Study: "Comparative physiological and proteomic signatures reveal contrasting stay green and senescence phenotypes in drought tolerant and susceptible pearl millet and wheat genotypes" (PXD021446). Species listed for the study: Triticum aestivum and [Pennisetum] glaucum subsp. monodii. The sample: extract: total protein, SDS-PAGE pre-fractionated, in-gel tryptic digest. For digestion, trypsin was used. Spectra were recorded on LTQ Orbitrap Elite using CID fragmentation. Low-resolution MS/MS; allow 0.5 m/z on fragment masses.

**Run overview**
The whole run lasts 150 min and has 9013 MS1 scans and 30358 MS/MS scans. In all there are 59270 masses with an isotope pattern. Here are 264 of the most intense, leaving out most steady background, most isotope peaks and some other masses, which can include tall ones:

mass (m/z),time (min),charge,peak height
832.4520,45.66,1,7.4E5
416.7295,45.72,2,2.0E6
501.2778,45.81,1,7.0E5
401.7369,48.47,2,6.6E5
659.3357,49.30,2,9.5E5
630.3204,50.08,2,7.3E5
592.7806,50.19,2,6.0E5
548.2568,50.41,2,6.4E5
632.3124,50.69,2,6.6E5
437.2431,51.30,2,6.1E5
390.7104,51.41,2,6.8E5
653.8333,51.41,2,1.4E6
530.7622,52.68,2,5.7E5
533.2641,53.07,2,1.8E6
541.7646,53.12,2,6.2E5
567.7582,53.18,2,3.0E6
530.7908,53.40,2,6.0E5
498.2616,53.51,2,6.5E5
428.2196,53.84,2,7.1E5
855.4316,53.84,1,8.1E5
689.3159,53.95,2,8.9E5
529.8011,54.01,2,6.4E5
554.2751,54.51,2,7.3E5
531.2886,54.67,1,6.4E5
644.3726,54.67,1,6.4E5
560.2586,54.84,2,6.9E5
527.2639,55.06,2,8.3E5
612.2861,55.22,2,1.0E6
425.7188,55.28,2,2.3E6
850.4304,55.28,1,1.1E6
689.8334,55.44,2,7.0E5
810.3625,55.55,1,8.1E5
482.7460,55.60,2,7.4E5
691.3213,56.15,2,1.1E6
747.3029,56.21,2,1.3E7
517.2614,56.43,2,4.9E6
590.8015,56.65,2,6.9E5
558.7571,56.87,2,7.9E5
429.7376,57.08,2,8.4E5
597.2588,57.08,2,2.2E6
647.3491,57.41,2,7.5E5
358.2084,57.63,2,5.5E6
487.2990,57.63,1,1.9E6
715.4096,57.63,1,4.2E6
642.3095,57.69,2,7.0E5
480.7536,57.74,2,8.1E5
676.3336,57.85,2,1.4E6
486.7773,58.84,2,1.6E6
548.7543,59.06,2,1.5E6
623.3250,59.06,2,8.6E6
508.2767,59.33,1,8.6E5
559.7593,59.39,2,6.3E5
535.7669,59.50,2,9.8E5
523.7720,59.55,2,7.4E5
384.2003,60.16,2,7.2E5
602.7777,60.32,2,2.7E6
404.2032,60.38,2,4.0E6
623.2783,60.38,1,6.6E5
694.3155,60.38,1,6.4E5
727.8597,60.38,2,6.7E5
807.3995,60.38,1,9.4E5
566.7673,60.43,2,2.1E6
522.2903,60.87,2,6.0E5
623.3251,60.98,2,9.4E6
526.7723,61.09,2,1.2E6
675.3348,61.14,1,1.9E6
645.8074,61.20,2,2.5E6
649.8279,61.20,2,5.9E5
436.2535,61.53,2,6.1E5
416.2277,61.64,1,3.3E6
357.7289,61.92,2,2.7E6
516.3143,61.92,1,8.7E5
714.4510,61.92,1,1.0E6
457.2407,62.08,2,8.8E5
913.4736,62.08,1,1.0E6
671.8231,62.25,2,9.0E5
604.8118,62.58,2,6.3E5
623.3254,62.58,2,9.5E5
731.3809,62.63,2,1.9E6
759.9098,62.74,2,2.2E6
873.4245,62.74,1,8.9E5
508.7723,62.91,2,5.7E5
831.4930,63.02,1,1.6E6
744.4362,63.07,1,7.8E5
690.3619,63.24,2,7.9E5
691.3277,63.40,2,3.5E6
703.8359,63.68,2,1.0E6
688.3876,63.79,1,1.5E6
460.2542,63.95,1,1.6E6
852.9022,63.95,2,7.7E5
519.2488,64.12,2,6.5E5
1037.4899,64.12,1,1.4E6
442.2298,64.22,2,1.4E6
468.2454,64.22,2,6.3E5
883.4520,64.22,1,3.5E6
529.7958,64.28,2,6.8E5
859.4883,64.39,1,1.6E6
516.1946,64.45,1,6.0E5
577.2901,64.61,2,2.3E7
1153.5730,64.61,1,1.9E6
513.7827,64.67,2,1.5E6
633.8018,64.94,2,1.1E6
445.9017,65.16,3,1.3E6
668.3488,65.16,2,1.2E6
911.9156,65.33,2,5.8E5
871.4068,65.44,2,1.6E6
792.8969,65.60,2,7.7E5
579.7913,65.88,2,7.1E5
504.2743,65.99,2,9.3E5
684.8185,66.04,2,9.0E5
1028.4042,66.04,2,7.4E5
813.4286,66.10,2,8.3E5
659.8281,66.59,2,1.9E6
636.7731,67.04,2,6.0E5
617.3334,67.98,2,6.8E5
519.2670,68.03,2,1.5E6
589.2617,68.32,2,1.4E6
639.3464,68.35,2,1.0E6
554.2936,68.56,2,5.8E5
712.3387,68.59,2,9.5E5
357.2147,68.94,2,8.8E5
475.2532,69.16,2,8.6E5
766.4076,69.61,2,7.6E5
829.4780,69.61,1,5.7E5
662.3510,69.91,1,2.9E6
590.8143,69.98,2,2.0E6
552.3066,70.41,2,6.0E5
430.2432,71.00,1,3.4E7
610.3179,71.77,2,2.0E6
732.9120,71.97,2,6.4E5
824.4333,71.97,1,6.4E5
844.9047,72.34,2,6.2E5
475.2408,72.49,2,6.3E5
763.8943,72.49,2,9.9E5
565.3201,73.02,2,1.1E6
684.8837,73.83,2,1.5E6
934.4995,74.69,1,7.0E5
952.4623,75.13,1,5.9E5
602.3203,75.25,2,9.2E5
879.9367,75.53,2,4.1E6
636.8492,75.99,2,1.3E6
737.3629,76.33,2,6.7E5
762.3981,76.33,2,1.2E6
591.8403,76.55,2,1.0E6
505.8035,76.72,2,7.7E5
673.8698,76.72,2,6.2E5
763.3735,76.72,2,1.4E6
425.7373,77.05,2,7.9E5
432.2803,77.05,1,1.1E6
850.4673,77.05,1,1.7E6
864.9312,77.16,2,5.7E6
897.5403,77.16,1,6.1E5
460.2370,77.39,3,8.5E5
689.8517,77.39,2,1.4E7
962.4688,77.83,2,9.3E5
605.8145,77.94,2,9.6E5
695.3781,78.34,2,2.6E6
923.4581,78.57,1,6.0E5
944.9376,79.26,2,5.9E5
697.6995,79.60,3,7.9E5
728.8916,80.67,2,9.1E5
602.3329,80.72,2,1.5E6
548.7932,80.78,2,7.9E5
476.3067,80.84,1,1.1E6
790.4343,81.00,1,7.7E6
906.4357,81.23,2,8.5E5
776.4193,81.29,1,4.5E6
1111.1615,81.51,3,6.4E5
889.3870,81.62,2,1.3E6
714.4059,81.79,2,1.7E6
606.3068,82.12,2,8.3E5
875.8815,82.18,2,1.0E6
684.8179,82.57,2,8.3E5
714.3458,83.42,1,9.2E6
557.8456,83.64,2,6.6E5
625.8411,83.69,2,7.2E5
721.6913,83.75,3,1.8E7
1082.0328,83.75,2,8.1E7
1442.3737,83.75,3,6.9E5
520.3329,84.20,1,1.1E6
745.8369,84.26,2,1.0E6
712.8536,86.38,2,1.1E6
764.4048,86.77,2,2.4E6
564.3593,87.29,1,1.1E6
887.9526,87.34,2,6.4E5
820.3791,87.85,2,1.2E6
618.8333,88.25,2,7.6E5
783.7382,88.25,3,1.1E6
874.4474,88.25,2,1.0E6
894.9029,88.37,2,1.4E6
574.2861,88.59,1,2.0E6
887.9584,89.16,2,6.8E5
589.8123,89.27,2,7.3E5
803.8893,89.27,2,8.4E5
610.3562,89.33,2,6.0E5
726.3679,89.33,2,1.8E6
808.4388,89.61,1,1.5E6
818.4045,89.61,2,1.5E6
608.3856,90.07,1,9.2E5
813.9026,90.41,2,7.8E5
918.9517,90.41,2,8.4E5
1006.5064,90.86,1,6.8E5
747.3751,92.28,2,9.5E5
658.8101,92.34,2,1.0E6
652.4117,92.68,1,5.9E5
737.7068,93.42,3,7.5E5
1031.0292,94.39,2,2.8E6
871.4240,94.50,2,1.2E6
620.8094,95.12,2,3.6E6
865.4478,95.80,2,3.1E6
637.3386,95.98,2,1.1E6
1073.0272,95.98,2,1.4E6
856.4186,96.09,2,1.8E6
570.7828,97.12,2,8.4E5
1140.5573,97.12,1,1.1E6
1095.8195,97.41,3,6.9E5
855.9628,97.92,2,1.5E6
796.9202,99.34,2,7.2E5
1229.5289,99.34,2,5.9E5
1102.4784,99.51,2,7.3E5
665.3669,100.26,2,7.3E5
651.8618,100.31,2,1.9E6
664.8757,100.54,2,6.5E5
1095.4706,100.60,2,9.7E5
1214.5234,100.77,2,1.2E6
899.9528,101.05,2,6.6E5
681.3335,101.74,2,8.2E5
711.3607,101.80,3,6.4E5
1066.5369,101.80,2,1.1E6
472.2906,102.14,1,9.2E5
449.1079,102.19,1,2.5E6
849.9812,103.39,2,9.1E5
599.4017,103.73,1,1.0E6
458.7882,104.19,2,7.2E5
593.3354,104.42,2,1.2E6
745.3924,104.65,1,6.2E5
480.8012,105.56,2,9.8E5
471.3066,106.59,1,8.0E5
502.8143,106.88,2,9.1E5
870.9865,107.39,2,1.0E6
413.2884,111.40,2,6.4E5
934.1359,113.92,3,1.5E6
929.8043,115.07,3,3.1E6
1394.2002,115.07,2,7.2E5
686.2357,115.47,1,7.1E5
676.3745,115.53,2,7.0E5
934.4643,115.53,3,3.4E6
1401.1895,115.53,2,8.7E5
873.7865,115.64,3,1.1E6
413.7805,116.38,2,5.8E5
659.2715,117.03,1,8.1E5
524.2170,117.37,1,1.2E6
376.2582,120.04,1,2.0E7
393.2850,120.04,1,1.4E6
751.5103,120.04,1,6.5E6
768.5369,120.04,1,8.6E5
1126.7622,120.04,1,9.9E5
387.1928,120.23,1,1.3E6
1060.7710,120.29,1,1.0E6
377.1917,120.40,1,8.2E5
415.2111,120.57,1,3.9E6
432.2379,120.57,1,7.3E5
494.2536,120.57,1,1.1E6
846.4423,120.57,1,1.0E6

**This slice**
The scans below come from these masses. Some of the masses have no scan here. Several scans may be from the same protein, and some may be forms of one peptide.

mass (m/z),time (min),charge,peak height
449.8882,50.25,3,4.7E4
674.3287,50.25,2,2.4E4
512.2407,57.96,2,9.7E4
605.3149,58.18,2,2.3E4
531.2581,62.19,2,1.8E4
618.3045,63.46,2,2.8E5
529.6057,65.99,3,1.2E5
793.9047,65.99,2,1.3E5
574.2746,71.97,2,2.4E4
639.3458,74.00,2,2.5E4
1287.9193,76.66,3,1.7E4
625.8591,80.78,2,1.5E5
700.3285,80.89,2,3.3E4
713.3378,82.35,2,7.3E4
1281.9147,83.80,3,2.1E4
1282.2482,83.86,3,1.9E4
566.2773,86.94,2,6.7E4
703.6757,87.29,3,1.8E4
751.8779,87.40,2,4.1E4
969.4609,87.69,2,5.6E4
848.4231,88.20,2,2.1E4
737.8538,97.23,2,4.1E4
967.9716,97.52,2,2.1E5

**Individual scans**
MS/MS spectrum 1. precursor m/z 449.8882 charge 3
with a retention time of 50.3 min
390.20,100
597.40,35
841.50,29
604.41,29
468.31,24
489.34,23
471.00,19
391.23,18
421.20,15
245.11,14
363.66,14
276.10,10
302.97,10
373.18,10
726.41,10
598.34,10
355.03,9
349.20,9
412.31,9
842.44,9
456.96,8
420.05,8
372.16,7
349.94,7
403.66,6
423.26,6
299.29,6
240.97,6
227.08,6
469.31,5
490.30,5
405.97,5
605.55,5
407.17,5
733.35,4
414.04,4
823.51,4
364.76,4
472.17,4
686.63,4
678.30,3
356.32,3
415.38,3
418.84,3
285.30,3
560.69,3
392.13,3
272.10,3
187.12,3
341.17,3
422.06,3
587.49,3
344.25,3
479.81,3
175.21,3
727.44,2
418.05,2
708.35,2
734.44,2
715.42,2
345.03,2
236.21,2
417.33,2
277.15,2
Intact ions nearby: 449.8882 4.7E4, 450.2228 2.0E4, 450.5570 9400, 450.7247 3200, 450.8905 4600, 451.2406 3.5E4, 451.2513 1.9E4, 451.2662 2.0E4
Putative IDs:
* ESRLEEDVNTR, probability 0.99
Source protein: Uncharacterized protein (CFC21_049323, A0A9R1G2G6, Triticum aestivum)
Annotated peaks:
m/z 175.21: y(1)
m/z 276.10: y(2)
m/z 390.20: y(3)
m/z 489.34: y(4)
m/z 245.11: y(4)^2
m/z 604.41: y(5)
m/z 302.97: y(5)^2
m/z 733.35: y(6)
m/z 355.03: b(3)-H2O
m/z 468.31: b(4)-H2O
m/z 597.40: b(5)-H2O
m/z 726.41: b(6)-H2O
m/z 363.66: b(6)-H2O^2
m/z 421.20: b(7)-H2O^2
m/z 391.23: y(3) isotope
m/z 490.30: y(4) isotope
m/z 598.34: b(5)-H2O isotope
m/z 605.55: y(5) isotope
m/z 727.44: b(6)-H2O isotope
m/z 734.44: y(6) isotope

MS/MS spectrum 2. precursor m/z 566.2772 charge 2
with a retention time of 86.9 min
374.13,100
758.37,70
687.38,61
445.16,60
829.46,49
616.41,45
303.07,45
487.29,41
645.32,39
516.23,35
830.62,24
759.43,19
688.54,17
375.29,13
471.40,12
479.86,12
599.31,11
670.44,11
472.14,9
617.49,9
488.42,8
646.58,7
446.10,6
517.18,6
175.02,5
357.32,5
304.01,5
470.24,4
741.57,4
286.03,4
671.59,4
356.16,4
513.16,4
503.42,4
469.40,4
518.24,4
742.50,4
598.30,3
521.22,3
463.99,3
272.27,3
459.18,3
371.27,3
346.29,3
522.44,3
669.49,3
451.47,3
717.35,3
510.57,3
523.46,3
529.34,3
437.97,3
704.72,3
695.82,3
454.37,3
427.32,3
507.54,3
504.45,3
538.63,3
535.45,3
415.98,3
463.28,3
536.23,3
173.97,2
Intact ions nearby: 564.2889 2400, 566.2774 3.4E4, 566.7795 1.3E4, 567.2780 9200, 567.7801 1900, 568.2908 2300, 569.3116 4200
Putative IDs:
* [Acetyl]-MEAAAELAQR, probability 0.99
Source protein: Sphingosine-1-phosphate lyase (LOC123060230, A0A3B6EB69, Triticum aestivum)
Annotated peaks:
m/z 175.02: y(1)
m/z 487.29: y(4)
m/z 616.41: y(5)
m/z 687.38: y(6)
m/z 758.37: y(7)
m/z 829.46: y(8)
m/z 479.86: y(9)^2
m/z 173.97: b(1)
m/z 445.16: b(4)
m/z 516.23: b(5)
m/z 645.32: b(6)
m/z 470.24: y(4)-NH3
m/z 598.30: y(5)-H2O
m/z 599.31: y(5)-NH3
m/z 670.44: y(6)-NH3
m/z 303.07: b(2) or y(2)
m/z 374.13: b(3) or y(3)
m/z 446.10: b(4) isotope
m/z 488.42: y(4) isotope
m/z 517.18: b(5) isotope
m/z 617.49: y(5) isotope
m/z 671.59: y(6)-NH3 isotope
m/z 688.54: y(6) isotope
m/z 759.43: y(7) isotope
m/z 830.62: y(8) isotope

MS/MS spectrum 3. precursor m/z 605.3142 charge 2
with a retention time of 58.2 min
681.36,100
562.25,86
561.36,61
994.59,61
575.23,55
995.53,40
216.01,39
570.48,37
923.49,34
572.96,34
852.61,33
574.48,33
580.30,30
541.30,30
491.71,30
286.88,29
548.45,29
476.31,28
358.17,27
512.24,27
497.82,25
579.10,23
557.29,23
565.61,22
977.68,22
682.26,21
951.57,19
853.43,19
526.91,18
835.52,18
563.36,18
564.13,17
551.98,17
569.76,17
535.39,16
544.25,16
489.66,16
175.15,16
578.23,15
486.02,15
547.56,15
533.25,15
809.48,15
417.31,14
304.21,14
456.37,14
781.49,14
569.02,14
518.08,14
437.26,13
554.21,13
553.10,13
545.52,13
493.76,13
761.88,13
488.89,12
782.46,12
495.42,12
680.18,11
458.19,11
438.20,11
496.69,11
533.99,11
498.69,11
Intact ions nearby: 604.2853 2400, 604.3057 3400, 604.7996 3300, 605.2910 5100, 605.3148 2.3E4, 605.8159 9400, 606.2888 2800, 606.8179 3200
Putative IDs:
* SQAAK[Carbamyl]TYLER, probability 0.90
Source protein: Proteasome subunit alpha type (LOC123143616, A0A3B6QAP5, Triticum aestivum)
Annotated peaks:
m/z 175.15: y(1)
m/z 304.21: y(2)
m/z 417.31: y(3)
m/z 580.30: y(4)
m/z 681.36: y(5)
m/z 852.61: y(6)
m/z 923.49: y(7)
m/z 994.59: y(8)
m/z 497.82: y(8)^2
m/z 216.01: b(2)
m/z 358.17: b(4)
m/z 512.24: b(5)-NH3
m/z 562.25: y(9)^2 or y(4)-H2O
m/z 682.26: y(5) isotope
m/z 853.43: y(6) isotope
m/z 995.53: y(8) isotope

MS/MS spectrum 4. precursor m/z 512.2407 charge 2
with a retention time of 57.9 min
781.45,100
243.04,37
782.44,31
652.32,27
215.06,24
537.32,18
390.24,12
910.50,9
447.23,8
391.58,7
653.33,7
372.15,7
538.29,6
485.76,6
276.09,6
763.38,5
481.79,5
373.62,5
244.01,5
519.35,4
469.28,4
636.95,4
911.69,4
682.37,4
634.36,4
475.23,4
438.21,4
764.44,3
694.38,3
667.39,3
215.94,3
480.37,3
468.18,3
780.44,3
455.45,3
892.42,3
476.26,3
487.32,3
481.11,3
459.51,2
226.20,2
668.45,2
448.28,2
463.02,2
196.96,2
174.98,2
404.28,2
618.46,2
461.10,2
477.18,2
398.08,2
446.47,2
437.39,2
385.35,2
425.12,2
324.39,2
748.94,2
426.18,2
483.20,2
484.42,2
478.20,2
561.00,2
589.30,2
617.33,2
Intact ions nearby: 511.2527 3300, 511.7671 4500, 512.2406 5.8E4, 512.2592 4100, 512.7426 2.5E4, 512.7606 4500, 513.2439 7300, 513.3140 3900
Putative IDs:
* LEEDFNTR, probability 0.99
Source protein: a variant or close relative of Uncharacterized protein (CFC21_049323, A0A9R1G2G6, Triticum aestivum)
Annotated peaks:
m/z 276.09: y(2)
m/z 390.24: y(3)
m/z 537.32: y(4)
m/z 652.32: y(5)
m/z 781.45: y(6)
m/z 910.50: y(7)
m/z 243.04: b(2)
m/z 487.32: b(4)
m/z 519.35: y(4)-H2O
m/z 763.38: y(6)-H2O
m/z 892.42: y(7)-H2O
m/z 469.28: b(4)-H2O
m/z 215.06: a(2)
m/z 538.29: y(4) isotope
m/z 653.33: y(5) isotope
m/z 782.44: y(6) isotope
m/z 911.69: y(7) isotope

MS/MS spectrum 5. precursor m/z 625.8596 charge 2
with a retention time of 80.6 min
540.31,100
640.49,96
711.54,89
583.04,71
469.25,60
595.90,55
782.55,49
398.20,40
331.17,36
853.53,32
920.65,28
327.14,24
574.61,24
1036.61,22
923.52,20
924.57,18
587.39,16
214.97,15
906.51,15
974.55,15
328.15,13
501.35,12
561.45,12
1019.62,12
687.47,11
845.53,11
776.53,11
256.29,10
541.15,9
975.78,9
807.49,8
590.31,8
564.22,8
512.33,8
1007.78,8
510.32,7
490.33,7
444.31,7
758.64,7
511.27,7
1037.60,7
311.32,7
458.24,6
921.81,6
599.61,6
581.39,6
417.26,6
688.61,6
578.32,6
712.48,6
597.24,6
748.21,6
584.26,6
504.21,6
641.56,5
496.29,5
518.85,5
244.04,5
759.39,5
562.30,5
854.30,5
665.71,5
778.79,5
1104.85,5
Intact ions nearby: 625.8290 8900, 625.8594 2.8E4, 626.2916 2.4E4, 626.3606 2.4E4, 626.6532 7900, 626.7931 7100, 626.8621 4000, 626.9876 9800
Putative IDs:
* [Acetyl]-AAAAAAAAPVISPK, probability 0.99
Source protein: GST N-terminal domain-containing protein (LOC123097837, A0A3B6JLQ7, Triticum aestivum)
Annotated peaks:
m/z 244.04: y(2)
m/z 331.17: y(3)
m/z 444.31: y(4)
m/z 640.49: y(6)
m/z 711.54: y(7)
m/z 782.55: y(8)
m/z 853.53: y(9)
m/z 924.57: y(10)
m/z 256.29: b(3)
m/z 327.14: b(4)
m/z 398.20: b(5)
m/z 469.25: b(6)
m/z 540.31: b(7)
m/z 807.49: b(10)
m/z 920.65: b(11)
m/z 906.51: y(10)-H2O
m/z 512.33: a(7)
m/z 541.15: b(7) isotope
m/z 641.56: y(6) isotope
m/z 712.48: y(7) isotope
m/z 921.81: b(11) isotope

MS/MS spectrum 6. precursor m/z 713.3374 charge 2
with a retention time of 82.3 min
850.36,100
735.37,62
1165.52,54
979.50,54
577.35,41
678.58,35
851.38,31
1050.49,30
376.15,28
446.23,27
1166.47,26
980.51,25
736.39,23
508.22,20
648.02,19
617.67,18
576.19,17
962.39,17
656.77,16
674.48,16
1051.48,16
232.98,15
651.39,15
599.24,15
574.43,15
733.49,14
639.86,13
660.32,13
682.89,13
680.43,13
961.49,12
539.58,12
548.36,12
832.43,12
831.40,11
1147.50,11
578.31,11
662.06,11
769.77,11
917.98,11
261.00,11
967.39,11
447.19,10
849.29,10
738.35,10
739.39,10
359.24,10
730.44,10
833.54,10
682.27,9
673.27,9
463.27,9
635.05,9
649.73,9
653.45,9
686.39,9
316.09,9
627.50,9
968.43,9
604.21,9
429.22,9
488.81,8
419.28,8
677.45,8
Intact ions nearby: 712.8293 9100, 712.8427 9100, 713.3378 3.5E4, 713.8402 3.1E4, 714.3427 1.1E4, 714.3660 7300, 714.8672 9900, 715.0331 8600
Putative IDs:
* LFDAEDGTMSALR, probability 0.99
Source protein: glucan endo-1,3-beta-D-glucosidase (LOC123143718, A0A3B6QB28, Triticum aestivum)
Annotated peaks:
m/z 359.24: y(3)
m/z 446.23: y(4)
m/z 577.35: y(5)
m/z 678.58: y(6)
m/z 735.37: y(7)
m/z 850.36: y(8)
m/z 979.50: y(9)
m/z 1050.49: y(10)
m/z 1165.52: y(11)
m/z 656.77: y(12)^2
m/z 376.15: b(3)
m/z 447.19: b(4)
m/z 576.19: b(5)
m/z 849.29: b(8)
m/z 660.32: y(6)-H2O
m/z 832.43: y(8)-H2O
m/z 1147.50: y(11)-H2O
m/z 673.27: b(6)-H2O
m/z 831.40: b(8)-H2O
m/z 419.28: a(4)
m/z 548.36: a(5)
m/z 429.22: b(4)-H2O or y(4)-NH3
m/z 962.39: b(9)-H2O or y(9)-NH3
m/z 578.31: y(5) isotope
m/z 736.39: y(7) isotope
m/z 851.38: y(8) isotope
m/z 980.51: y(9) isotope
m/z 1051.48: y(10) isotope
m/z 1166.47: y(11) isotope

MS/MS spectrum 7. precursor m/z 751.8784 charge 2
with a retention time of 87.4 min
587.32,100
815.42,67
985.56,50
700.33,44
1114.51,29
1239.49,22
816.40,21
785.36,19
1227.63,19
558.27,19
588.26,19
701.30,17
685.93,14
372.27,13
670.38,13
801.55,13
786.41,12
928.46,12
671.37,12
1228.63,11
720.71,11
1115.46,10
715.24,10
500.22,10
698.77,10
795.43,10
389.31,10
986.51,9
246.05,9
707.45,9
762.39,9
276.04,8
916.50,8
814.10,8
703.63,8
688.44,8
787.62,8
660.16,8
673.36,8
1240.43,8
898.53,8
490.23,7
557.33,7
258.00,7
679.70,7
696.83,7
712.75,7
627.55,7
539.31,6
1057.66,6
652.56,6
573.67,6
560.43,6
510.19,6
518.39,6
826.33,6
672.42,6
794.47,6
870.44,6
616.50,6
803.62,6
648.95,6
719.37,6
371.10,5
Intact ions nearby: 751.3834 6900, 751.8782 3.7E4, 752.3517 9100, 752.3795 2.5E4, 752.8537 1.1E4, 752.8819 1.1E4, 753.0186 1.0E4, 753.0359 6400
Putative IDs:
* QFIEGLDLPEDAR, probability 0.99
Source protein: Adenylosuccinate lyase (LOC123092316, A0A3B6IT32, Triticum aestivum)
Annotated peaks:
m/z 246.05: y(2)
m/z 587.32: y(5)
m/z 700.33: y(6)
m/z 815.42: y(7)
m/z 928.46: y(8)
m/z 985.56: y(9)
m/z 1114.51: y(10)
m/z 1227.63: y(11)
m/z 276.04: b(2)
m/z 389.31: b(3)
m/z 518.39: b(4)
m/z 688.44: b(6)
m/z 916.50: b(8)
m/z 258.00: b(2)-H2O
m/z 371.10: b(3)-H2O
m/z 372.27: b(3)-NH3
m/z 500.22: b(4)-H2O
m/z 557.33: b(5)-H2O
m/z 558.27: b(5)-NH3
m/z 670.38: b(6)-H2O
m/z 785.36: b(7)-H2O
m/z 898.53: b(8)-H2O
m/z 588.26: y(5) isotope
m/z 701.30: y(6) isotope
m/z 816.40: y(7) isotope
m/z 986.51: y(9) isotope
m/z 1115.46: y(10) isotope
m/z 1228.63: y(11) isotope

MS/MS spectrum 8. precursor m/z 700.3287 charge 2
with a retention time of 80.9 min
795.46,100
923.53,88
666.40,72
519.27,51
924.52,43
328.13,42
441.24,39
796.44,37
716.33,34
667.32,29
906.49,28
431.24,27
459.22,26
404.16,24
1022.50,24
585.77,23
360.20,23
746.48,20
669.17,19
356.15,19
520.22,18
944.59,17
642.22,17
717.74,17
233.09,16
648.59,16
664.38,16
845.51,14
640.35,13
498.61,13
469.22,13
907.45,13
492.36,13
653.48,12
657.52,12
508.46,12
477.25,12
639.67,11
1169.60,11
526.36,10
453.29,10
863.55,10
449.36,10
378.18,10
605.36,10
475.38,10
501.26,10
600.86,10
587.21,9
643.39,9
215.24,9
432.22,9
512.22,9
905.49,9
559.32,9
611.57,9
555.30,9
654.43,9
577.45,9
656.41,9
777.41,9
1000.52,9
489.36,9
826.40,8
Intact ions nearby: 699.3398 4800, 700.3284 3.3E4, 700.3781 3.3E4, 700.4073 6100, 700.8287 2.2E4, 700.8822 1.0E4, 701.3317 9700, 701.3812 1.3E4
Putative IDs:
* ETFVQEFDTAGR, probability 0.99
Source protein: Uncharacterized protein (CFC21_049323, A0A9R1G2G6, Triticum aestivum)
Annotated peaks:
m/z 404.16: y(4)
m/z 519.27: y(5)
m/z 666.40: y(6)
m/z 795.46: y(7)
m/z 923.53: y(8)
m/z 1022.50: y(9)
m/z 1169.60: y(10)
m/z 378.18: b(3)
m/z 477.25: b(4)
m/z 605.36: b(5)
m/z 501.26: y(5)-H2O
m/z 777.41: y(7)-H2O
m/z 905.49: y(8)-H2O
m/z 360.20: b(3)-H2O
m/z 459.22: b(4)-H2O
m/z 716.33: b(6)-H2O
m/z 449.36: a(4)
m/z 520.22: y(5) isotope
m/z 667.32: y(6) isotope
m/z 796.44: y(7) isotope
m/z 924.52: y(8) isotope

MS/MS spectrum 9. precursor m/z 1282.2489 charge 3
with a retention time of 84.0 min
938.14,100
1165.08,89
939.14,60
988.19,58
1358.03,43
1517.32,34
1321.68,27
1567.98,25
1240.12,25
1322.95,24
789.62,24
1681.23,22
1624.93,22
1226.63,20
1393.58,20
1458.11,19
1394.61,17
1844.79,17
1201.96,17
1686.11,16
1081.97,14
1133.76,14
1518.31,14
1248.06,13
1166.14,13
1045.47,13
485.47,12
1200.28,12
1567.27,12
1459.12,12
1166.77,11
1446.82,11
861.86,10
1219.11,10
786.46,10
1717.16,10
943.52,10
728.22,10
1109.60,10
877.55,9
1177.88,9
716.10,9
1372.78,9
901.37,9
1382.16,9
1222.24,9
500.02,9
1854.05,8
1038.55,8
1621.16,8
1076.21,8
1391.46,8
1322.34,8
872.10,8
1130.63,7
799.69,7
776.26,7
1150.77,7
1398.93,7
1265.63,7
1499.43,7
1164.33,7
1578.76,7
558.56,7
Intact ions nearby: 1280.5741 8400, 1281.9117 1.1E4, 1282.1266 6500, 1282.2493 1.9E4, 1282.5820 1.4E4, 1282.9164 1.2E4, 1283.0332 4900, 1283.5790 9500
Putative IDs:
* IQEIIDSMEAADEAPAADVPAESSSMQ[Deamidated]EDRGDAPAAR, probability 0.75
Source protein: Proteasome subunit alpha type (LOC123143616, A0A3B6QAP5, Triticum aestivum), if the peptide is right
Annotated peaks:
m/z 485.47: y(5)
m/z 1578.76: y(15)
m/z 938.14: y(18)^2
m/z 988.19: y(19)^2
m/z 1165.08: y(23)^2
m/z 1322.95: y(26)^2
m/z 1358.03: y(27)^2
m/z 1393.58: y(28)^2
m/z 1458.11: y(29)^2
m/z 1567.27: y(31)^2
m/z 1624.93: y(32)^2
m/z 1130.63: b(10)
m/z 1177.88: b(23)^2
m/z 1045.47: y(20)^2 or y(31)^3

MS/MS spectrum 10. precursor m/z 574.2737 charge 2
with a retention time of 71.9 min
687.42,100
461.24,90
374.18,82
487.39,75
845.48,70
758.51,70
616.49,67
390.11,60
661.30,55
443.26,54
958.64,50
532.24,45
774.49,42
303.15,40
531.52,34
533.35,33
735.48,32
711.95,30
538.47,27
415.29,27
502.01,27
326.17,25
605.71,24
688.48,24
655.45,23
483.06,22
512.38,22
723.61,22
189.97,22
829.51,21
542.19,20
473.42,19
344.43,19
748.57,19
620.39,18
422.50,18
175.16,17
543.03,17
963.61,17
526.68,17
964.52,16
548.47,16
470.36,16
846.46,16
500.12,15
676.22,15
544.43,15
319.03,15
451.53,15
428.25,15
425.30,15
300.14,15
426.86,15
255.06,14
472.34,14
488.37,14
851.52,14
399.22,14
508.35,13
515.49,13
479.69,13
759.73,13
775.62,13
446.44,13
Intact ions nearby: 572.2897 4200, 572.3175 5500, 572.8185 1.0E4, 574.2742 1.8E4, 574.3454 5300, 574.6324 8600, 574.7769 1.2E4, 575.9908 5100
Compared with scan 2, this peptide measures about 15.99 Da heavier. Shared peaks include scan 2's y(1), y(4), y(5), y(6), y(7) and y(8). Shifted by that mass: scan 2's b(1) to 189.97, b(4) to 461.24, b(5) to 532.24, b(6) to 661.30.
Putative IDs:
* [Acetyl]-M[Oxidation]EAAAELAQR, probability 0.99
Source protein: Sphingosine-1-phosphate lyase (LOC123060230, A0A3B6EB69, Triticum aestivum)
Annotated peaks:
m/z 175.16: y(1)
m/z 303.15: y(2)
m/z 374.18: y(3)
m/z 487.39: y(4)
m/z 616.49: y(5)
m/z 687.42: y(6)
m/z 344.43: y(6)^2
m/z 758.51: y(7)
m/z 829.51: y(8)
m/z 415.29: y(8)^2
m/z 958.64: y(9)
m/z 189.97: b(1)
m/z 319.03: b(2)
m/z 390.11: b(3)
m/z 461.24: b(4)
m/z 532.24: b(5)
m/z 661.30: b(6)
m/z 774.49: b(7)
m/z 845.48: b(8)
m/z 470.36: y(4)-NH3
m/z 443.26: b(4)-H2O
m/z 488.37: y(4) isotope
m/z 688.48: y(6) isotope
m/z 775.62: b(7) isotope
m/z 846.46: b(8) isotope

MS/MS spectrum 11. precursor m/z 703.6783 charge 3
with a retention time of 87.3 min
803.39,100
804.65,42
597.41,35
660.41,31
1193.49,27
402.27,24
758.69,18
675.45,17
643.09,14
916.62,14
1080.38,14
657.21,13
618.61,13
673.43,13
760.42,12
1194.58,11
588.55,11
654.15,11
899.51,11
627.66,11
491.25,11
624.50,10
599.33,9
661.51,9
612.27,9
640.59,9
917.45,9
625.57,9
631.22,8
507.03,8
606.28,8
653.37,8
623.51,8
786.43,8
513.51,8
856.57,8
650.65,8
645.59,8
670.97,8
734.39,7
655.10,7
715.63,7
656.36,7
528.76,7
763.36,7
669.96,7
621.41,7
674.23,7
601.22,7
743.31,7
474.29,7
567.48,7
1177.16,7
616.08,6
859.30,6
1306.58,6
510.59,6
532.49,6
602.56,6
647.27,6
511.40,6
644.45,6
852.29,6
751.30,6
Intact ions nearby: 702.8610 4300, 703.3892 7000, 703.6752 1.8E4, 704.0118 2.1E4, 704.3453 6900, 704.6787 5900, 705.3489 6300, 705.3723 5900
Putative IDs:
* YIDSNFDGPALLPDDSAK[Carbamyl]K, probability 0.35
* YIDSNFDGPALLPDDSAKK[Carbamyl], probability 0.05
Source protein: GST N-terminal domain-containing protein (LOC123097837, A0A3B6JLQ7, Triticum aestivum), if the peptide is right
Annotated peaks (best match):
m/z 803.39: y(7)
m/z 402.27: y(7)^2
m/z 916.62: y(8)
m/z 599.33: y(11)^2
m/z 627.66: y(12)^2
m/z 758.69: y(14)^2
m/z 859.30: y(16)^2
m/z 1080.38: b(10)
m/z 1193.49: b(11)
m/z 597.41: b(11)^2
m/z 1306.58: b(12)
m/z 654.15: b(12)^2
m/z 786.43: y(7)-NH3
m/z 899.51: y(8)-NH3
m/z 917.45: y(8) isotope
m/z 1194.58: b(11) isotope

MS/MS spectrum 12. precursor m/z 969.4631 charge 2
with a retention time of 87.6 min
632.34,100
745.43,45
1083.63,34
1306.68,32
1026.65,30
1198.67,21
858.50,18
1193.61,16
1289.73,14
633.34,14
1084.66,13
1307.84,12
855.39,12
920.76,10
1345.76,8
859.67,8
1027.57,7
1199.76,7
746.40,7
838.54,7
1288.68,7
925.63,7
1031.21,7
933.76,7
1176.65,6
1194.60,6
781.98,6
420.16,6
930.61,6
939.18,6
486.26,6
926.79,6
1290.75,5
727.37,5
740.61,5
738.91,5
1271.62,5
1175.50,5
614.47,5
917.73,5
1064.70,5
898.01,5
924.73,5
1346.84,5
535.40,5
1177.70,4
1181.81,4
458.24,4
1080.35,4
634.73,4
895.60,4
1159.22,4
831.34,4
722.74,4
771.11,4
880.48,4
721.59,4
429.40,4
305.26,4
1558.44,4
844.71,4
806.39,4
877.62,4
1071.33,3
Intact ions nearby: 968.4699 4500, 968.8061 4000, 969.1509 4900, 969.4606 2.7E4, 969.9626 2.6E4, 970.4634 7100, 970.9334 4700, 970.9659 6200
Putative IDs:
* YIDSNFDGPALLPDDSAK, probability 0.99
Source protein: GST N-terminal domain-containing protein (LOC123097837, A0A3B6JLQ7, Triticum aestivum)
Annotated peaks:
m/z 305.26: y(3)
m/z 420.16: y(4)
m/z 535.40: y(5)
m/z 632.34: y(6)
m/z 745.43: y(7)
m/z 858.50: y(8)
m/z 1026.65: y(10)
m/z 1083.63: y(11)
m/z 1198.67: y(12)
m/z 1345.76: y(13)
m/z 855.39: b(7)
m/z 1193.61: b(11)
m/z 1306.68: b(12)
m/z 727.37: y(7)-H2O
m/z 1175.50: b(11)-H2O
m/z 1176.65: b(11)-NH3
m/z 1288.68: b(12)-H2O
m/z 1289.73: b(12)-NH3
m/z 633.34: y(6) isotope
m/z 746.40: y(7) isotope
m/z 859.67: y(8) isotope
m/z 1027.57: y(10) isotope
m/z 1084.66: y(11) isotope
m/z 1177.70: b(11)-NH3 isotope
m/z 1194.60: b(11) isotope
m/z 1199.76: y(12) isotope
m/z 1290.75: b(12)-NH3 isotope
m/z 1307.84: b(12) isotope
m/z 1346.84: y(13) isotope

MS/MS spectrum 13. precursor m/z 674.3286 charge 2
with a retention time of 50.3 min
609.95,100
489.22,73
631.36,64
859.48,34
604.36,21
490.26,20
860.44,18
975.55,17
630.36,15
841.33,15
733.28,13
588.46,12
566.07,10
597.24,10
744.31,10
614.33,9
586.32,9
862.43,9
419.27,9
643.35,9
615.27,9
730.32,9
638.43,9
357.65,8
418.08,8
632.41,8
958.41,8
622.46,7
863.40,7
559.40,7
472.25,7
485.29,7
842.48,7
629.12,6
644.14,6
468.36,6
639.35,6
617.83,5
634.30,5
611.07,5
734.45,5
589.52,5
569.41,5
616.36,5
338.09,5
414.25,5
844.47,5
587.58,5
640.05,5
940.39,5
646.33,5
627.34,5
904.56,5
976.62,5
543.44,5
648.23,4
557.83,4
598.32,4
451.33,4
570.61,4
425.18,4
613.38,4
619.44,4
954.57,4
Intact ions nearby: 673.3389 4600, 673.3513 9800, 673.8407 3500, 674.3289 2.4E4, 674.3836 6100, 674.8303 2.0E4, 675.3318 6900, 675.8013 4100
Same neutral mass as scan 1, in a different charge state and at about the same time. Recurring here: that scan's y(4), y(5) and y(6).
Putative IDs:
* ESRLEEDVNTR, probability 0.99
Source protein: Uncharacterized protein (CFC21_049323, A0A9R1G2G6, Triticum aestivum)
Annotated peaks:
m/z 489.22: y(4)
m/z 604.36: y(5)
m/z 733.28: y(6)
m/z 862.43: y(7)
m/z 975.55: y(8)
m/z 609.95: y(10)^2
m/z 744.31: b(6)
m/z 859.48: b(7)
m/z 472.25: y(4)-NH3
m/z 586.32: y(5)-H2O
m/z 844.47: y(7)-H2O
m/z 468.36: b(4)-H2O
m/z 597.24: b(5)-H2O
m/z 841.33: b(7)-H2O
m/z 940.39: b(8)-H2O
m/z 490.26: y(4) isotope
m/z 734.45: y(6) isotope
m/z 860.44: b(7) isotope
m/z 976.62: y(8) isotope

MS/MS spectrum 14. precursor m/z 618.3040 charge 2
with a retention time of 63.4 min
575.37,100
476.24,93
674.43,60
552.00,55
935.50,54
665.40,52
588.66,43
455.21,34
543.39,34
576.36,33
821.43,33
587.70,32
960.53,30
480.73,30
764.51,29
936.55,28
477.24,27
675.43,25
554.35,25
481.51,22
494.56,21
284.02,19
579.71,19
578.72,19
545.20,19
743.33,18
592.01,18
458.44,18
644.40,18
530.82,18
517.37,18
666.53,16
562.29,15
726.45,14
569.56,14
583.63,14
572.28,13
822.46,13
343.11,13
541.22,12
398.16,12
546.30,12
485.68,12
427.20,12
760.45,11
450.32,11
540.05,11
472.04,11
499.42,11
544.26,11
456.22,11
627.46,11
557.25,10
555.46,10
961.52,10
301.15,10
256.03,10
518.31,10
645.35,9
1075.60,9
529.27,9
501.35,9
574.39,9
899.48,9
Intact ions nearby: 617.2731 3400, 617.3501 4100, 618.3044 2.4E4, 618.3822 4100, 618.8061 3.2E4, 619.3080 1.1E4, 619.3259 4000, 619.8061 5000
Putative IDs:
* K[Carbamyl]ENFVVRADD, probability 0.85
Source protein: Uncharacterized protein (CFC21_049323, A0A9R1G2G6, Triticum aestivum)
Annotated peaks:
m/z 476.24: y(4)
m/z 575.37: y(5)
m/z 674.43: y(6)
m/z 821.43: y(7)
m/z 935.50: y(8)
m/z 301.15: b(2)
m/z 562.29: b(4)
m/z 760.45: b(6)
m/z 552.00: b(9)^2
m/z 398.16: b(3)-NH3
m/z 545.20: b(4)-NH3
m/z 899.48: b(7)-NH3
m/z 477.24: y(4) isotope
m/z 576.36: y(5) isotope
m/z 675.43: y(6) isotope
m/z 822.46: y(7) isotope
m/z 936.55: y(8) isotope

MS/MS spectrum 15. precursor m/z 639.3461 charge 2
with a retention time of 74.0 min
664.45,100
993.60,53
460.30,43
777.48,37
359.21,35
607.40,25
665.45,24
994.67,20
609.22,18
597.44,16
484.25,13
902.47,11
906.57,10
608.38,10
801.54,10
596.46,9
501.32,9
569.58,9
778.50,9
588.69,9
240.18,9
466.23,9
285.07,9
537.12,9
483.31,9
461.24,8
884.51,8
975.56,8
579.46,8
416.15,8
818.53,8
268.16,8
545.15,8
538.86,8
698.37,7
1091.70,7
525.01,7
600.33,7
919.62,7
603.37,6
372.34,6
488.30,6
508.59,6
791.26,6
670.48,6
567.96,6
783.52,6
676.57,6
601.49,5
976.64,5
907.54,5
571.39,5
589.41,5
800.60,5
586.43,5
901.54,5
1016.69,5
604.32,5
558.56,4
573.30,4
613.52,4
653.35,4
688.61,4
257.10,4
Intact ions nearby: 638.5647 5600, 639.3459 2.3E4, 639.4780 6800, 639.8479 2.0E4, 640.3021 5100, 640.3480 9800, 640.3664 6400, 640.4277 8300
Putative IDs:
* K[Carbamyl]LSELGFTPSR, probability 0.85
Source protein: L-ascorbate peroxidase (CAMPLR22A2D_LOCUS587, A0A7H4LBK6, Triticum aestivum)
Annotated peaks:
m/z 359.21: y(3)
m/z 460.30: y(4)
m/z 607.40: y(5)
m/z 664.45: y(6)
m/z 777.48: y(7)
m/z 906.57: y(8)
m/z 993.60: y(9)
m/z 372.34: b(3)
m/z 501.32: b(4)
m/z 818.53: b(7)
m/z 919.62: b(8)
m/z 1016.69: b(9)
m/z 589.41: y(5)-H2O
m/z 975.56: y(9)-H2O
m/z 268.16: b(2)-NH3
m/z 483.31: b(4)-H2O
m/z 484.25: b(4)-NH3
m/z 596.46: b(5)-H2O
m/z 597.44: b(5)-NH3
m/z 653.35: b(6)-H2O
m/z 800.60: b(7)-H2O
m/z 801.54: b(7)-NH3
m/z 901.54: b(8)-H2O
m/z 902.47: b(8)-NH3
m/z 586.43: a(5)
m/z 461.24: y(4) isotope
m/z 608.38: y(5) isotope
m/z 665.45: y(6) isotope
m/z 778.50: y(7) isotope
m/z 907.54: y(8) isotope
m/z 976.64: y(9)-H2O isotope
m/z 994.67: y(9) isotope

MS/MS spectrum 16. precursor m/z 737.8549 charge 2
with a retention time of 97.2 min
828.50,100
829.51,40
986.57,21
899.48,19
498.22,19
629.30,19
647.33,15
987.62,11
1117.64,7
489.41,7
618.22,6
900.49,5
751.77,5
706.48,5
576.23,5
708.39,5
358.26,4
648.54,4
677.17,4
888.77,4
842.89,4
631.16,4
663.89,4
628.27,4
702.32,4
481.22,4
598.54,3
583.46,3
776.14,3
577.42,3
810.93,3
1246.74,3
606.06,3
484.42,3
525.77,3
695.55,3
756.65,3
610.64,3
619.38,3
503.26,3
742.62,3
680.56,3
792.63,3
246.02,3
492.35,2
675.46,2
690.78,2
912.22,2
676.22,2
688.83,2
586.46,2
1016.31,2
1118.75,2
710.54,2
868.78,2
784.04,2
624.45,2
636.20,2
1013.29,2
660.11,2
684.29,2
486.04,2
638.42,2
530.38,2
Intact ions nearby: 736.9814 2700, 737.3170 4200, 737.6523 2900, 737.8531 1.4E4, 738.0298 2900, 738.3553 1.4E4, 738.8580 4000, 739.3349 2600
Putative IDs:
* DLEMSAPLDWAAR, probability 0.99
Source protein: a variant or close relative of Adenylosuccinate lyase (LOC123092316, A0A3B6IT32, Triticum aestivum)
Annotated peaks:
m/z 503.26: y(4)
m/z 828.50: y(7)
m/z 899.48: y(8)
m/z 986.57: y(9)
m/z 1117.64: y(10)
m/z 1246.74: y(11)
m/z 358.26: b(3)
m/z 576.23: b(5)
m/z 647.33: b(6)
m/z 629.30: b(6)-H2O
m/z 829.51: y(7) isotope
m/z 900.49: y(8) isotope
m/z 987.62: y(9) isotope
m/z 1118.75: y(10) isotope

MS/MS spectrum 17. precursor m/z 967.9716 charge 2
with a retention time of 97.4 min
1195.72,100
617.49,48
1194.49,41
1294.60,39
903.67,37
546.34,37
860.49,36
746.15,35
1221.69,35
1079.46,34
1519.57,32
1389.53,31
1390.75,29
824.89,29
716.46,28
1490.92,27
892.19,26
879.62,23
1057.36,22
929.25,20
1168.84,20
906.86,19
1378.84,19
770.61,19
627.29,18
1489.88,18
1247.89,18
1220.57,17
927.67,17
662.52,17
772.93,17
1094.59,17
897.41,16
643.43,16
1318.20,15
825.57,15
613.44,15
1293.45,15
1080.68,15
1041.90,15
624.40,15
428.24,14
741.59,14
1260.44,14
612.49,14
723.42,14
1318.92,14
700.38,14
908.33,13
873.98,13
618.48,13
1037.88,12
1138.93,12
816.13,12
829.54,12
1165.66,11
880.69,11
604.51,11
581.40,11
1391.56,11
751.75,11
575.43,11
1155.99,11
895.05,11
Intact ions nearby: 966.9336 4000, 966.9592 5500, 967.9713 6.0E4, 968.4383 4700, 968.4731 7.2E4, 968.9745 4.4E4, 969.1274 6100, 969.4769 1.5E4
Putative IDs:
* [Acetyl]-SSATGPVVDAEYVAEIER, probability 0.99
Source protein: L-ascorbate peroxidase (CAMPLR22A2D_LOCUS587, A0A7H4LBK6, Triticum aestivum)
Annotated peaks:
m/z 546.34: y(4)
m/z 617.49: y(5)
m/z 716.46: y(6)
m/z 879.62: y(7)
m/z 1079.46: y(9)
m/z 1194.49: y(10)
m/z 1293.45: y(11)
m/z 1489.88: y(13)
m/z 903.67: y(17)^2
m/z 741.59: b(8)
m/z 927.67: b(10)
m/z 1389.53: b(14)
m/z 428.24: b(5)-H2O
m/z 624.40: b(7)-H2O
m/z 723.42: b(8)-H2O
m/z 618.48: y(5) isotope
m/z 880.69: y(7) isotope

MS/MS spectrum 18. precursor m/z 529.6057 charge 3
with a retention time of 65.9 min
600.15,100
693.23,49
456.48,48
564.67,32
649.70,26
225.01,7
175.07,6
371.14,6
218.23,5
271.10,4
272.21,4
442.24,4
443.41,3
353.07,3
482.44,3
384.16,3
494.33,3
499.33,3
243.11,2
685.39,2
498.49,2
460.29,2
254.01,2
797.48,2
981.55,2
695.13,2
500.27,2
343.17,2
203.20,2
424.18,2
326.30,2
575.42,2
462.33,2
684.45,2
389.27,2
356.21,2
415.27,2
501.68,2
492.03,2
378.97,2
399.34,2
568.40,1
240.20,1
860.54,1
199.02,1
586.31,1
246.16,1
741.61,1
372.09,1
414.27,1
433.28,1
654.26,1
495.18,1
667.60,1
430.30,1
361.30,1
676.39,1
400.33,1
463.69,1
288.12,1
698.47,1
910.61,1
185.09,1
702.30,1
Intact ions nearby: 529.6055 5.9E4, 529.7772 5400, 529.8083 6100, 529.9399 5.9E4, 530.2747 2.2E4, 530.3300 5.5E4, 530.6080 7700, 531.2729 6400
Putative IDs:
* DSSVAIEEGRLPDAK, probability 0.99
Source protein: L-ascorbate peroxidase (CAMPLR22A2D_LOCUS587, A0A7H4LBK6, Triticum aestivum)
Annotated peaks:
m/z 218.23: y(2)
m/z 564.67: y(10)^2
m/z 600.15: y(11)^2
m/z 649.70: y(12)^2
m/z 693.23: y(13)^2
m/z 203.20: b(2)
m/z 460.29: b(5)
m/z 685.39: b(13)^2
m/z 456.48: y(13)-H2O^3
m/z 371.14: b(4)-H2O
m/z 442.24: b(5)-H2O
m/z 175.07: a(2)
m/z 372.09: b(4)-H2O isotope

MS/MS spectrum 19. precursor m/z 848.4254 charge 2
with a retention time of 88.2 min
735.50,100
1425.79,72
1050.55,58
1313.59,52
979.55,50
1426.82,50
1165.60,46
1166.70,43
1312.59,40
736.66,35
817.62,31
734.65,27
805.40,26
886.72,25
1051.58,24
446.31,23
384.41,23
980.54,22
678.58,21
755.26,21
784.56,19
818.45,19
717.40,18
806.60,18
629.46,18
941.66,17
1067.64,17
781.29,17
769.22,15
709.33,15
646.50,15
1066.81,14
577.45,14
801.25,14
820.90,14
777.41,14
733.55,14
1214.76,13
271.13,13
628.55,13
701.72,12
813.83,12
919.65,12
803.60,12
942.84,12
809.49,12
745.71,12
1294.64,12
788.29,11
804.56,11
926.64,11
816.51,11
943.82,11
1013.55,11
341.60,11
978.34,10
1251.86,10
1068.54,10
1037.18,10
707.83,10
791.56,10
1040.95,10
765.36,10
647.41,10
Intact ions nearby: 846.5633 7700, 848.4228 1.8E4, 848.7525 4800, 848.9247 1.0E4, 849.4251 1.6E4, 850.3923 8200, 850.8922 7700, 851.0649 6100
Relative to scan 6, this peptide measures about 270.18 Da heavier. The peaks in common include scan 6's y(4), y(5), y(6), y(7), y(9), y(10) and y(11). Moved by the same mass: scan 6's b(3) to 646.50 (b(5) here).
Putative IDs:
* [Carbamyl]-VKLFDAEDGTMSALR, probability 0.65
* VK[Carbamyl]LFDAEDGTMSALR, probability 0.20
Source protein: glucan endo-1,3-beta-D-glucosidase (LOC123143718, A0A3B6QB28, Triticum aestivum)
Annotated peaks (best match):
m/z 446.31: y(4)
m/z 577.45: y(5)
m/z 678.58: y(6)
m/z 735.50: y(7)
m/z 979.55: y(9)
m/z 1050.55: y(10)
m/z 1165.60: y(11)
m/z 1312.59: y(12)
m/z 1425.79: y(13)
m/z 271.13: b(2)
m/z 384.41: b(3)
m/z 646.50: b(5)
m/z 1294.64: y(12)-H2O
m/z 629.46: b(5)-NH3
m/z 717.40: b(6) or y(7)-H2O
m/z 736.66: y(7) isotope
m/z 980.54: y(9) isotope
m/z 1051.58: y(10) isotope
m/z 1426.82: y(13) isotope

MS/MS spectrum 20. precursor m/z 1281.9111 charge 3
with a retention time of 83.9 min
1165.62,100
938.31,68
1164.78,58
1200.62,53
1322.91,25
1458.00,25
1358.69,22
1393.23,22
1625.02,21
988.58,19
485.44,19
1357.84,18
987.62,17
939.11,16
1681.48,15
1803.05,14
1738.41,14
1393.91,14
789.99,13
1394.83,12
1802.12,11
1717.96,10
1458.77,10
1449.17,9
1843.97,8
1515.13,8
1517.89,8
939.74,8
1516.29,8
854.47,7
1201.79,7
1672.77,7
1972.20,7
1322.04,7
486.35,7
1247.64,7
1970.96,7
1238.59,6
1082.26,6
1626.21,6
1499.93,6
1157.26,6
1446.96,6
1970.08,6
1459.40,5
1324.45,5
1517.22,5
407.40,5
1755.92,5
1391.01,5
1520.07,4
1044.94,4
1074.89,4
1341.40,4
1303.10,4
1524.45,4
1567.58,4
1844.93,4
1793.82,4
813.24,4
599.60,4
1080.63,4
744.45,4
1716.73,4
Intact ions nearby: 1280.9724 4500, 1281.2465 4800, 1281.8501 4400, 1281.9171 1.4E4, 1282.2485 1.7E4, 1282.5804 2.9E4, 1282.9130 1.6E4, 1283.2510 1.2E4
Putative IDs:
* IQEIIDSMEAADEAPAADVPAESSSMQEDRGDAPAAR, probability 0.90
Source protein: Proteasome subunit alpha type (LOC123143616, A0A3B6QAP5, Triticum aestivum)
Annotated peaks:
m/z 485.44: y(5)
m/z 813.24: y(8)
m/z 407.40: y(8)^2
m/z 938.31: y(18)^2
m/z 987.62: y(19)^2
m/z 1080.63: y(21)^2
m/z 744.45: y(22)^3
m/z 1164.78: y(23)^2
m/z 1322.04: y(26)^2
m/z 1357.84: y(27)^2
m/z 1393.23: y(28)^2
m/z 1458.00: y(29)^2
m/z 1802.12: y(35)^2
m/z 1970.08: b(19)
m/z 486.35: y(5) isotope
m/z 1970.96: b(19) isotope

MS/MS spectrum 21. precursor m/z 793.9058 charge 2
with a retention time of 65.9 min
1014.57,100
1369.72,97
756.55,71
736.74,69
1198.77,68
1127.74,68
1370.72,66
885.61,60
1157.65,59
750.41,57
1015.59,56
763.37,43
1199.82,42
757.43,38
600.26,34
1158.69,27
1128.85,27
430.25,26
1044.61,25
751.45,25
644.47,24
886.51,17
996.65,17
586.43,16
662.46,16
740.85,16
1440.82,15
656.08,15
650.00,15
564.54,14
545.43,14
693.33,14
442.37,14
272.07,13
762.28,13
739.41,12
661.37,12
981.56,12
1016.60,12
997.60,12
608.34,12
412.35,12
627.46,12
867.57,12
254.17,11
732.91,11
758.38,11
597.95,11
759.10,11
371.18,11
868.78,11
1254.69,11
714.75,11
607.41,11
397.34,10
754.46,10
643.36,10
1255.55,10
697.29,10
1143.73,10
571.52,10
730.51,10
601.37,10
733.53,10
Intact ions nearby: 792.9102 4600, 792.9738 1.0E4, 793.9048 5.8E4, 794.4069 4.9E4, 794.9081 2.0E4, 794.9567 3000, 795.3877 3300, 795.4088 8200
Putative IDs:
* DSSVAIEEGRLPDAK, probability 0.99
Source protein: L-ascorbate peroxidase (CAMPLR22A2D_LOCUS587, A0A7H4LBK6, Triticum aestivum)
Annotated peaks:
m/z 430.25: y(4)
m/z 756.55: y(7)
m/z 885.61: y(8)
m/z 1014.57: y(9)
m/z 1127.74: y(10)
m/z 564.54: y(10)^2
m/z 1198.77: y(11)
m/z 600.26: y(11)^2
m/z 736.74: y(14)^2
m/z 1044.61: b(10)
m/z 1157.65: b(11)
m/z 1254.69: b(12)
m/z 1369.72: b(13)
m/z 1440.82: b(14)
m/z 412.35: y(4)-H2O
m/z 867.57: y(8)-H2O
m/z 996.65: y(9)-H2O
m/z 371.18: b(4)-H2O
m/z 442.37: b(5)-H2O
m/z 545.43: a(6)
m/z 757.43: y(7) isotope
m/z 886.51: y(8) isotope
m/z 1015.59: y(9) isotope
m/z 1128.85: y(10) isotope
m/z 1158.69: b(11) isotope
m/z 1199.82: y(11) isotope
m/z 1255.55: b(12) isotope
m/z 1370.72: b(13) isotope

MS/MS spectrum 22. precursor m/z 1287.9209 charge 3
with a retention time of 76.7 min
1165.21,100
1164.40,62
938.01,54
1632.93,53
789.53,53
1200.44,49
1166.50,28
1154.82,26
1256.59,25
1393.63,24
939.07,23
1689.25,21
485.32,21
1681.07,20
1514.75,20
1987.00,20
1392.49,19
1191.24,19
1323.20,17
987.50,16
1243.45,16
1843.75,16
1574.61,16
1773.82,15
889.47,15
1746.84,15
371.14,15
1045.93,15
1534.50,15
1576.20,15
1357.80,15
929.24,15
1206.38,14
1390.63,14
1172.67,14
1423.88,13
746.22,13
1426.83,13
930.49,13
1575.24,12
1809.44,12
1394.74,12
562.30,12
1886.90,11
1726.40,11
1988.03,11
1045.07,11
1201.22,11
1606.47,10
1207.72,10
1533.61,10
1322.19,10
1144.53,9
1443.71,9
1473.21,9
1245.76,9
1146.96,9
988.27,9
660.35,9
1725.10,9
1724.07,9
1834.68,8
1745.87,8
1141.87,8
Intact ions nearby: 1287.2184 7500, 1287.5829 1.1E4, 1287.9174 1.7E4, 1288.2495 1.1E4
Putative IDs:
* IQEIIDSM[Oxidation]EAADEAPAADVPAESSSMQ[Deamidated]EDRGDAPAAR via the M+1 peak, probability 0.50
* IQEIIDSM[Oxidation]EAADEAPAADVPAESSSMQEDRGDAPAAR via the M+2 peak, probability 0.40
Source protein: Proteasome subunit alpha type (LOC123143616, A0A3B6QAP5, Triticum aestivum)
Annotated peaks (best match):
m/z 485.32: y(5)
m/z 938.01: y(18)^2
m/z 1045.93: y(20)^2
m/z 1165.21: y(23)^2
m/z 1200.44: y(24)^2
m/z 1575.24: y(31)^2
m/z 1632.93: y(32)^2
m/z 1745.87: y(34)^2
m/z 1164.40: y(34)^3
m/z 371.14: b(3)
m/z 1886.90: b(18)
m/z 1724.07: b(33)^2
m/z 1843.75: b(36)^2
m/z 1443.71: b(13)-H2O
m/z 1514.75: b(14)-H2O
m/z 1393.63: y(28)^2 or b(27)-H2O^2

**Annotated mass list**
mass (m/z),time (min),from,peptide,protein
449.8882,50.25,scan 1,ESRLEEDVNTR,Uncharacterized protein (A0A9R1G2G6)
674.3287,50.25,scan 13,ESRLEEDVNTR,Uncharacterized protein (A0A9R1G2G6)
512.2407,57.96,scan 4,LEEDFNTR,a variant or close relative of Uncharacterized protein (A0A9R1G2G6)
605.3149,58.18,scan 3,SQAAK[Carbamyl]TYLER,Proteasome subunit alpha type (A0A3B6QAP5)
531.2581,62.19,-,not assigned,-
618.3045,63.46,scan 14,K[Carbamyl]ENFVVRADD,Uncharacterized protein (A0A9R1G2G6)
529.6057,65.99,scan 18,DSSVAIEEGRLPDAK,L-ascorbate peroxidase (A0A7H4LBK6)
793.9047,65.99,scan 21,DSSVAIEEGRLPDAK,L-ascorbate peroxidase (A0A7H4LBK6)
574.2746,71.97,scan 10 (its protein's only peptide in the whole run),[Acetyl]-M[Oxidation]EAAAELAQR,Sphingosine-1-phosphate lyase (A0A3B6EB69) (rests on one peptide)
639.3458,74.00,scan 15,K[Carbamyl]LSELGFTPSR,L-ascorbate peroxidase (A0A7H4LBK6)
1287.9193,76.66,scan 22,IQEIIDSM[Oxidation]EAADEAPAADVPAESSSMQ[Deamidated]EDRGDAPAAR via the M+1 peak (uncertain),Proteasome subunit alpha type (A0A3B6QAP5)
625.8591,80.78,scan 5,[Acetyl]-AAAAAAAAPVISPK,GST N-terminal domain-containing protein (A0A3B6JLQ7)
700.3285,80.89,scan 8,ETFVQEFDTAGR,Uncharacterized protein (A0A9R1G2G6)
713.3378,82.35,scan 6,LFDAEDGTMSALR,"glucan endo-1,3-beta-D-glucosidase (A0A3B6QB28)"
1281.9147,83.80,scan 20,IQEIIDSMEAADEAPAADVPAESSSMQEDRGDAPAAR,Proteasome subunit alpha type (A0A3B6QAP5)
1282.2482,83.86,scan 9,IQEIIDSMEAADEAPAADVPAESSSMQ[Deamidated]EDRGDAPAAR (uncertain),"Proteasome subunit alpha type (A0A3B6QAP5), if the peptide is right"
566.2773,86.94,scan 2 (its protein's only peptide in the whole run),[Acetyl]-MEAAAELAQR,Sphingosine-1-phosphate lyase (A0A3B6EB69) (rests on one peptide)
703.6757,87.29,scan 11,YIDSNFDGPALLPDDSAK[Carbamyl]K (only a guess),"GST N-terminal domain-containing protein (A0A3B6JLQ7), if the peptide is right"
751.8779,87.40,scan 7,QFIEGLDLPEDAR,Adenylosuccinate lyase (A0A3B6IT32)
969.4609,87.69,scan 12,YIDSNFDGPALLPDDSAK,GST N-terminal domain-containing protein (A0A3B6JLQ7)
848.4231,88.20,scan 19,[Carbamyl]-VKLFDAEDGTMSALR (site uncertain),"glucan endo-1,3-beta-D-glucosidase (A0A3B6QB28)"
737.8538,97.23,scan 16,DLEMSAPLDWAAR,a variant or close relative of Adenylosuccinate lyase (A0A3B6IT32)
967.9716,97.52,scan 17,[Acetyl]-SSATGPVVDAEYVAEIER,L-ascorbate peroxidase (A0A7H4LBK6)

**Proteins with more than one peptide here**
- Scans 1, 4, 8, 13 and 14: 4 peptides of Uncharacterized protein (CFC21_049323, A0A9R1G2G6, Triticum aestivum) or of its close relatives.
- Scans 3, 20 and 22: 2 peptides of Proteasome subunit alpha type (LOC123143616, A0A3B6QAP5, Triticum aestivum). These scans cover residues 165-174 and 233-269 of its 288 residues. Scan 9 may belong here too.
- Scans 5 and 12: 2 peptides of GST N-terminal domain-containing protein (LOC123097837, A0A3B6JLQ7, Triticum aestivum). These scans cover residues 56-69 and 160-177 of its 300 residues. Scan 11 may belong here too.
- Scans 6 and 19: 2 peptides of glucan endo-1,3-beta-D-glucosidase (LOC123143718, A0A3B6QB28, Triticum aestivum). These scans cover residues 64-78 of its 493 residues.
- Scans 7 and 16: 2 peptides of Adenylosuccinate lyase (LOC123092316, A0A3B6IT32, Triticum aestivum) or of its close relatives.
- Scans 15, 17, 18 and 21: 3 peptides of L-ascorbate peroxidase (CAMPLR22A2D_LOCUS587, A0A7H4LBK6, Triticum aestivum). These scans cover residues 89-106, 209-223 and 328-338 of its 382 residues.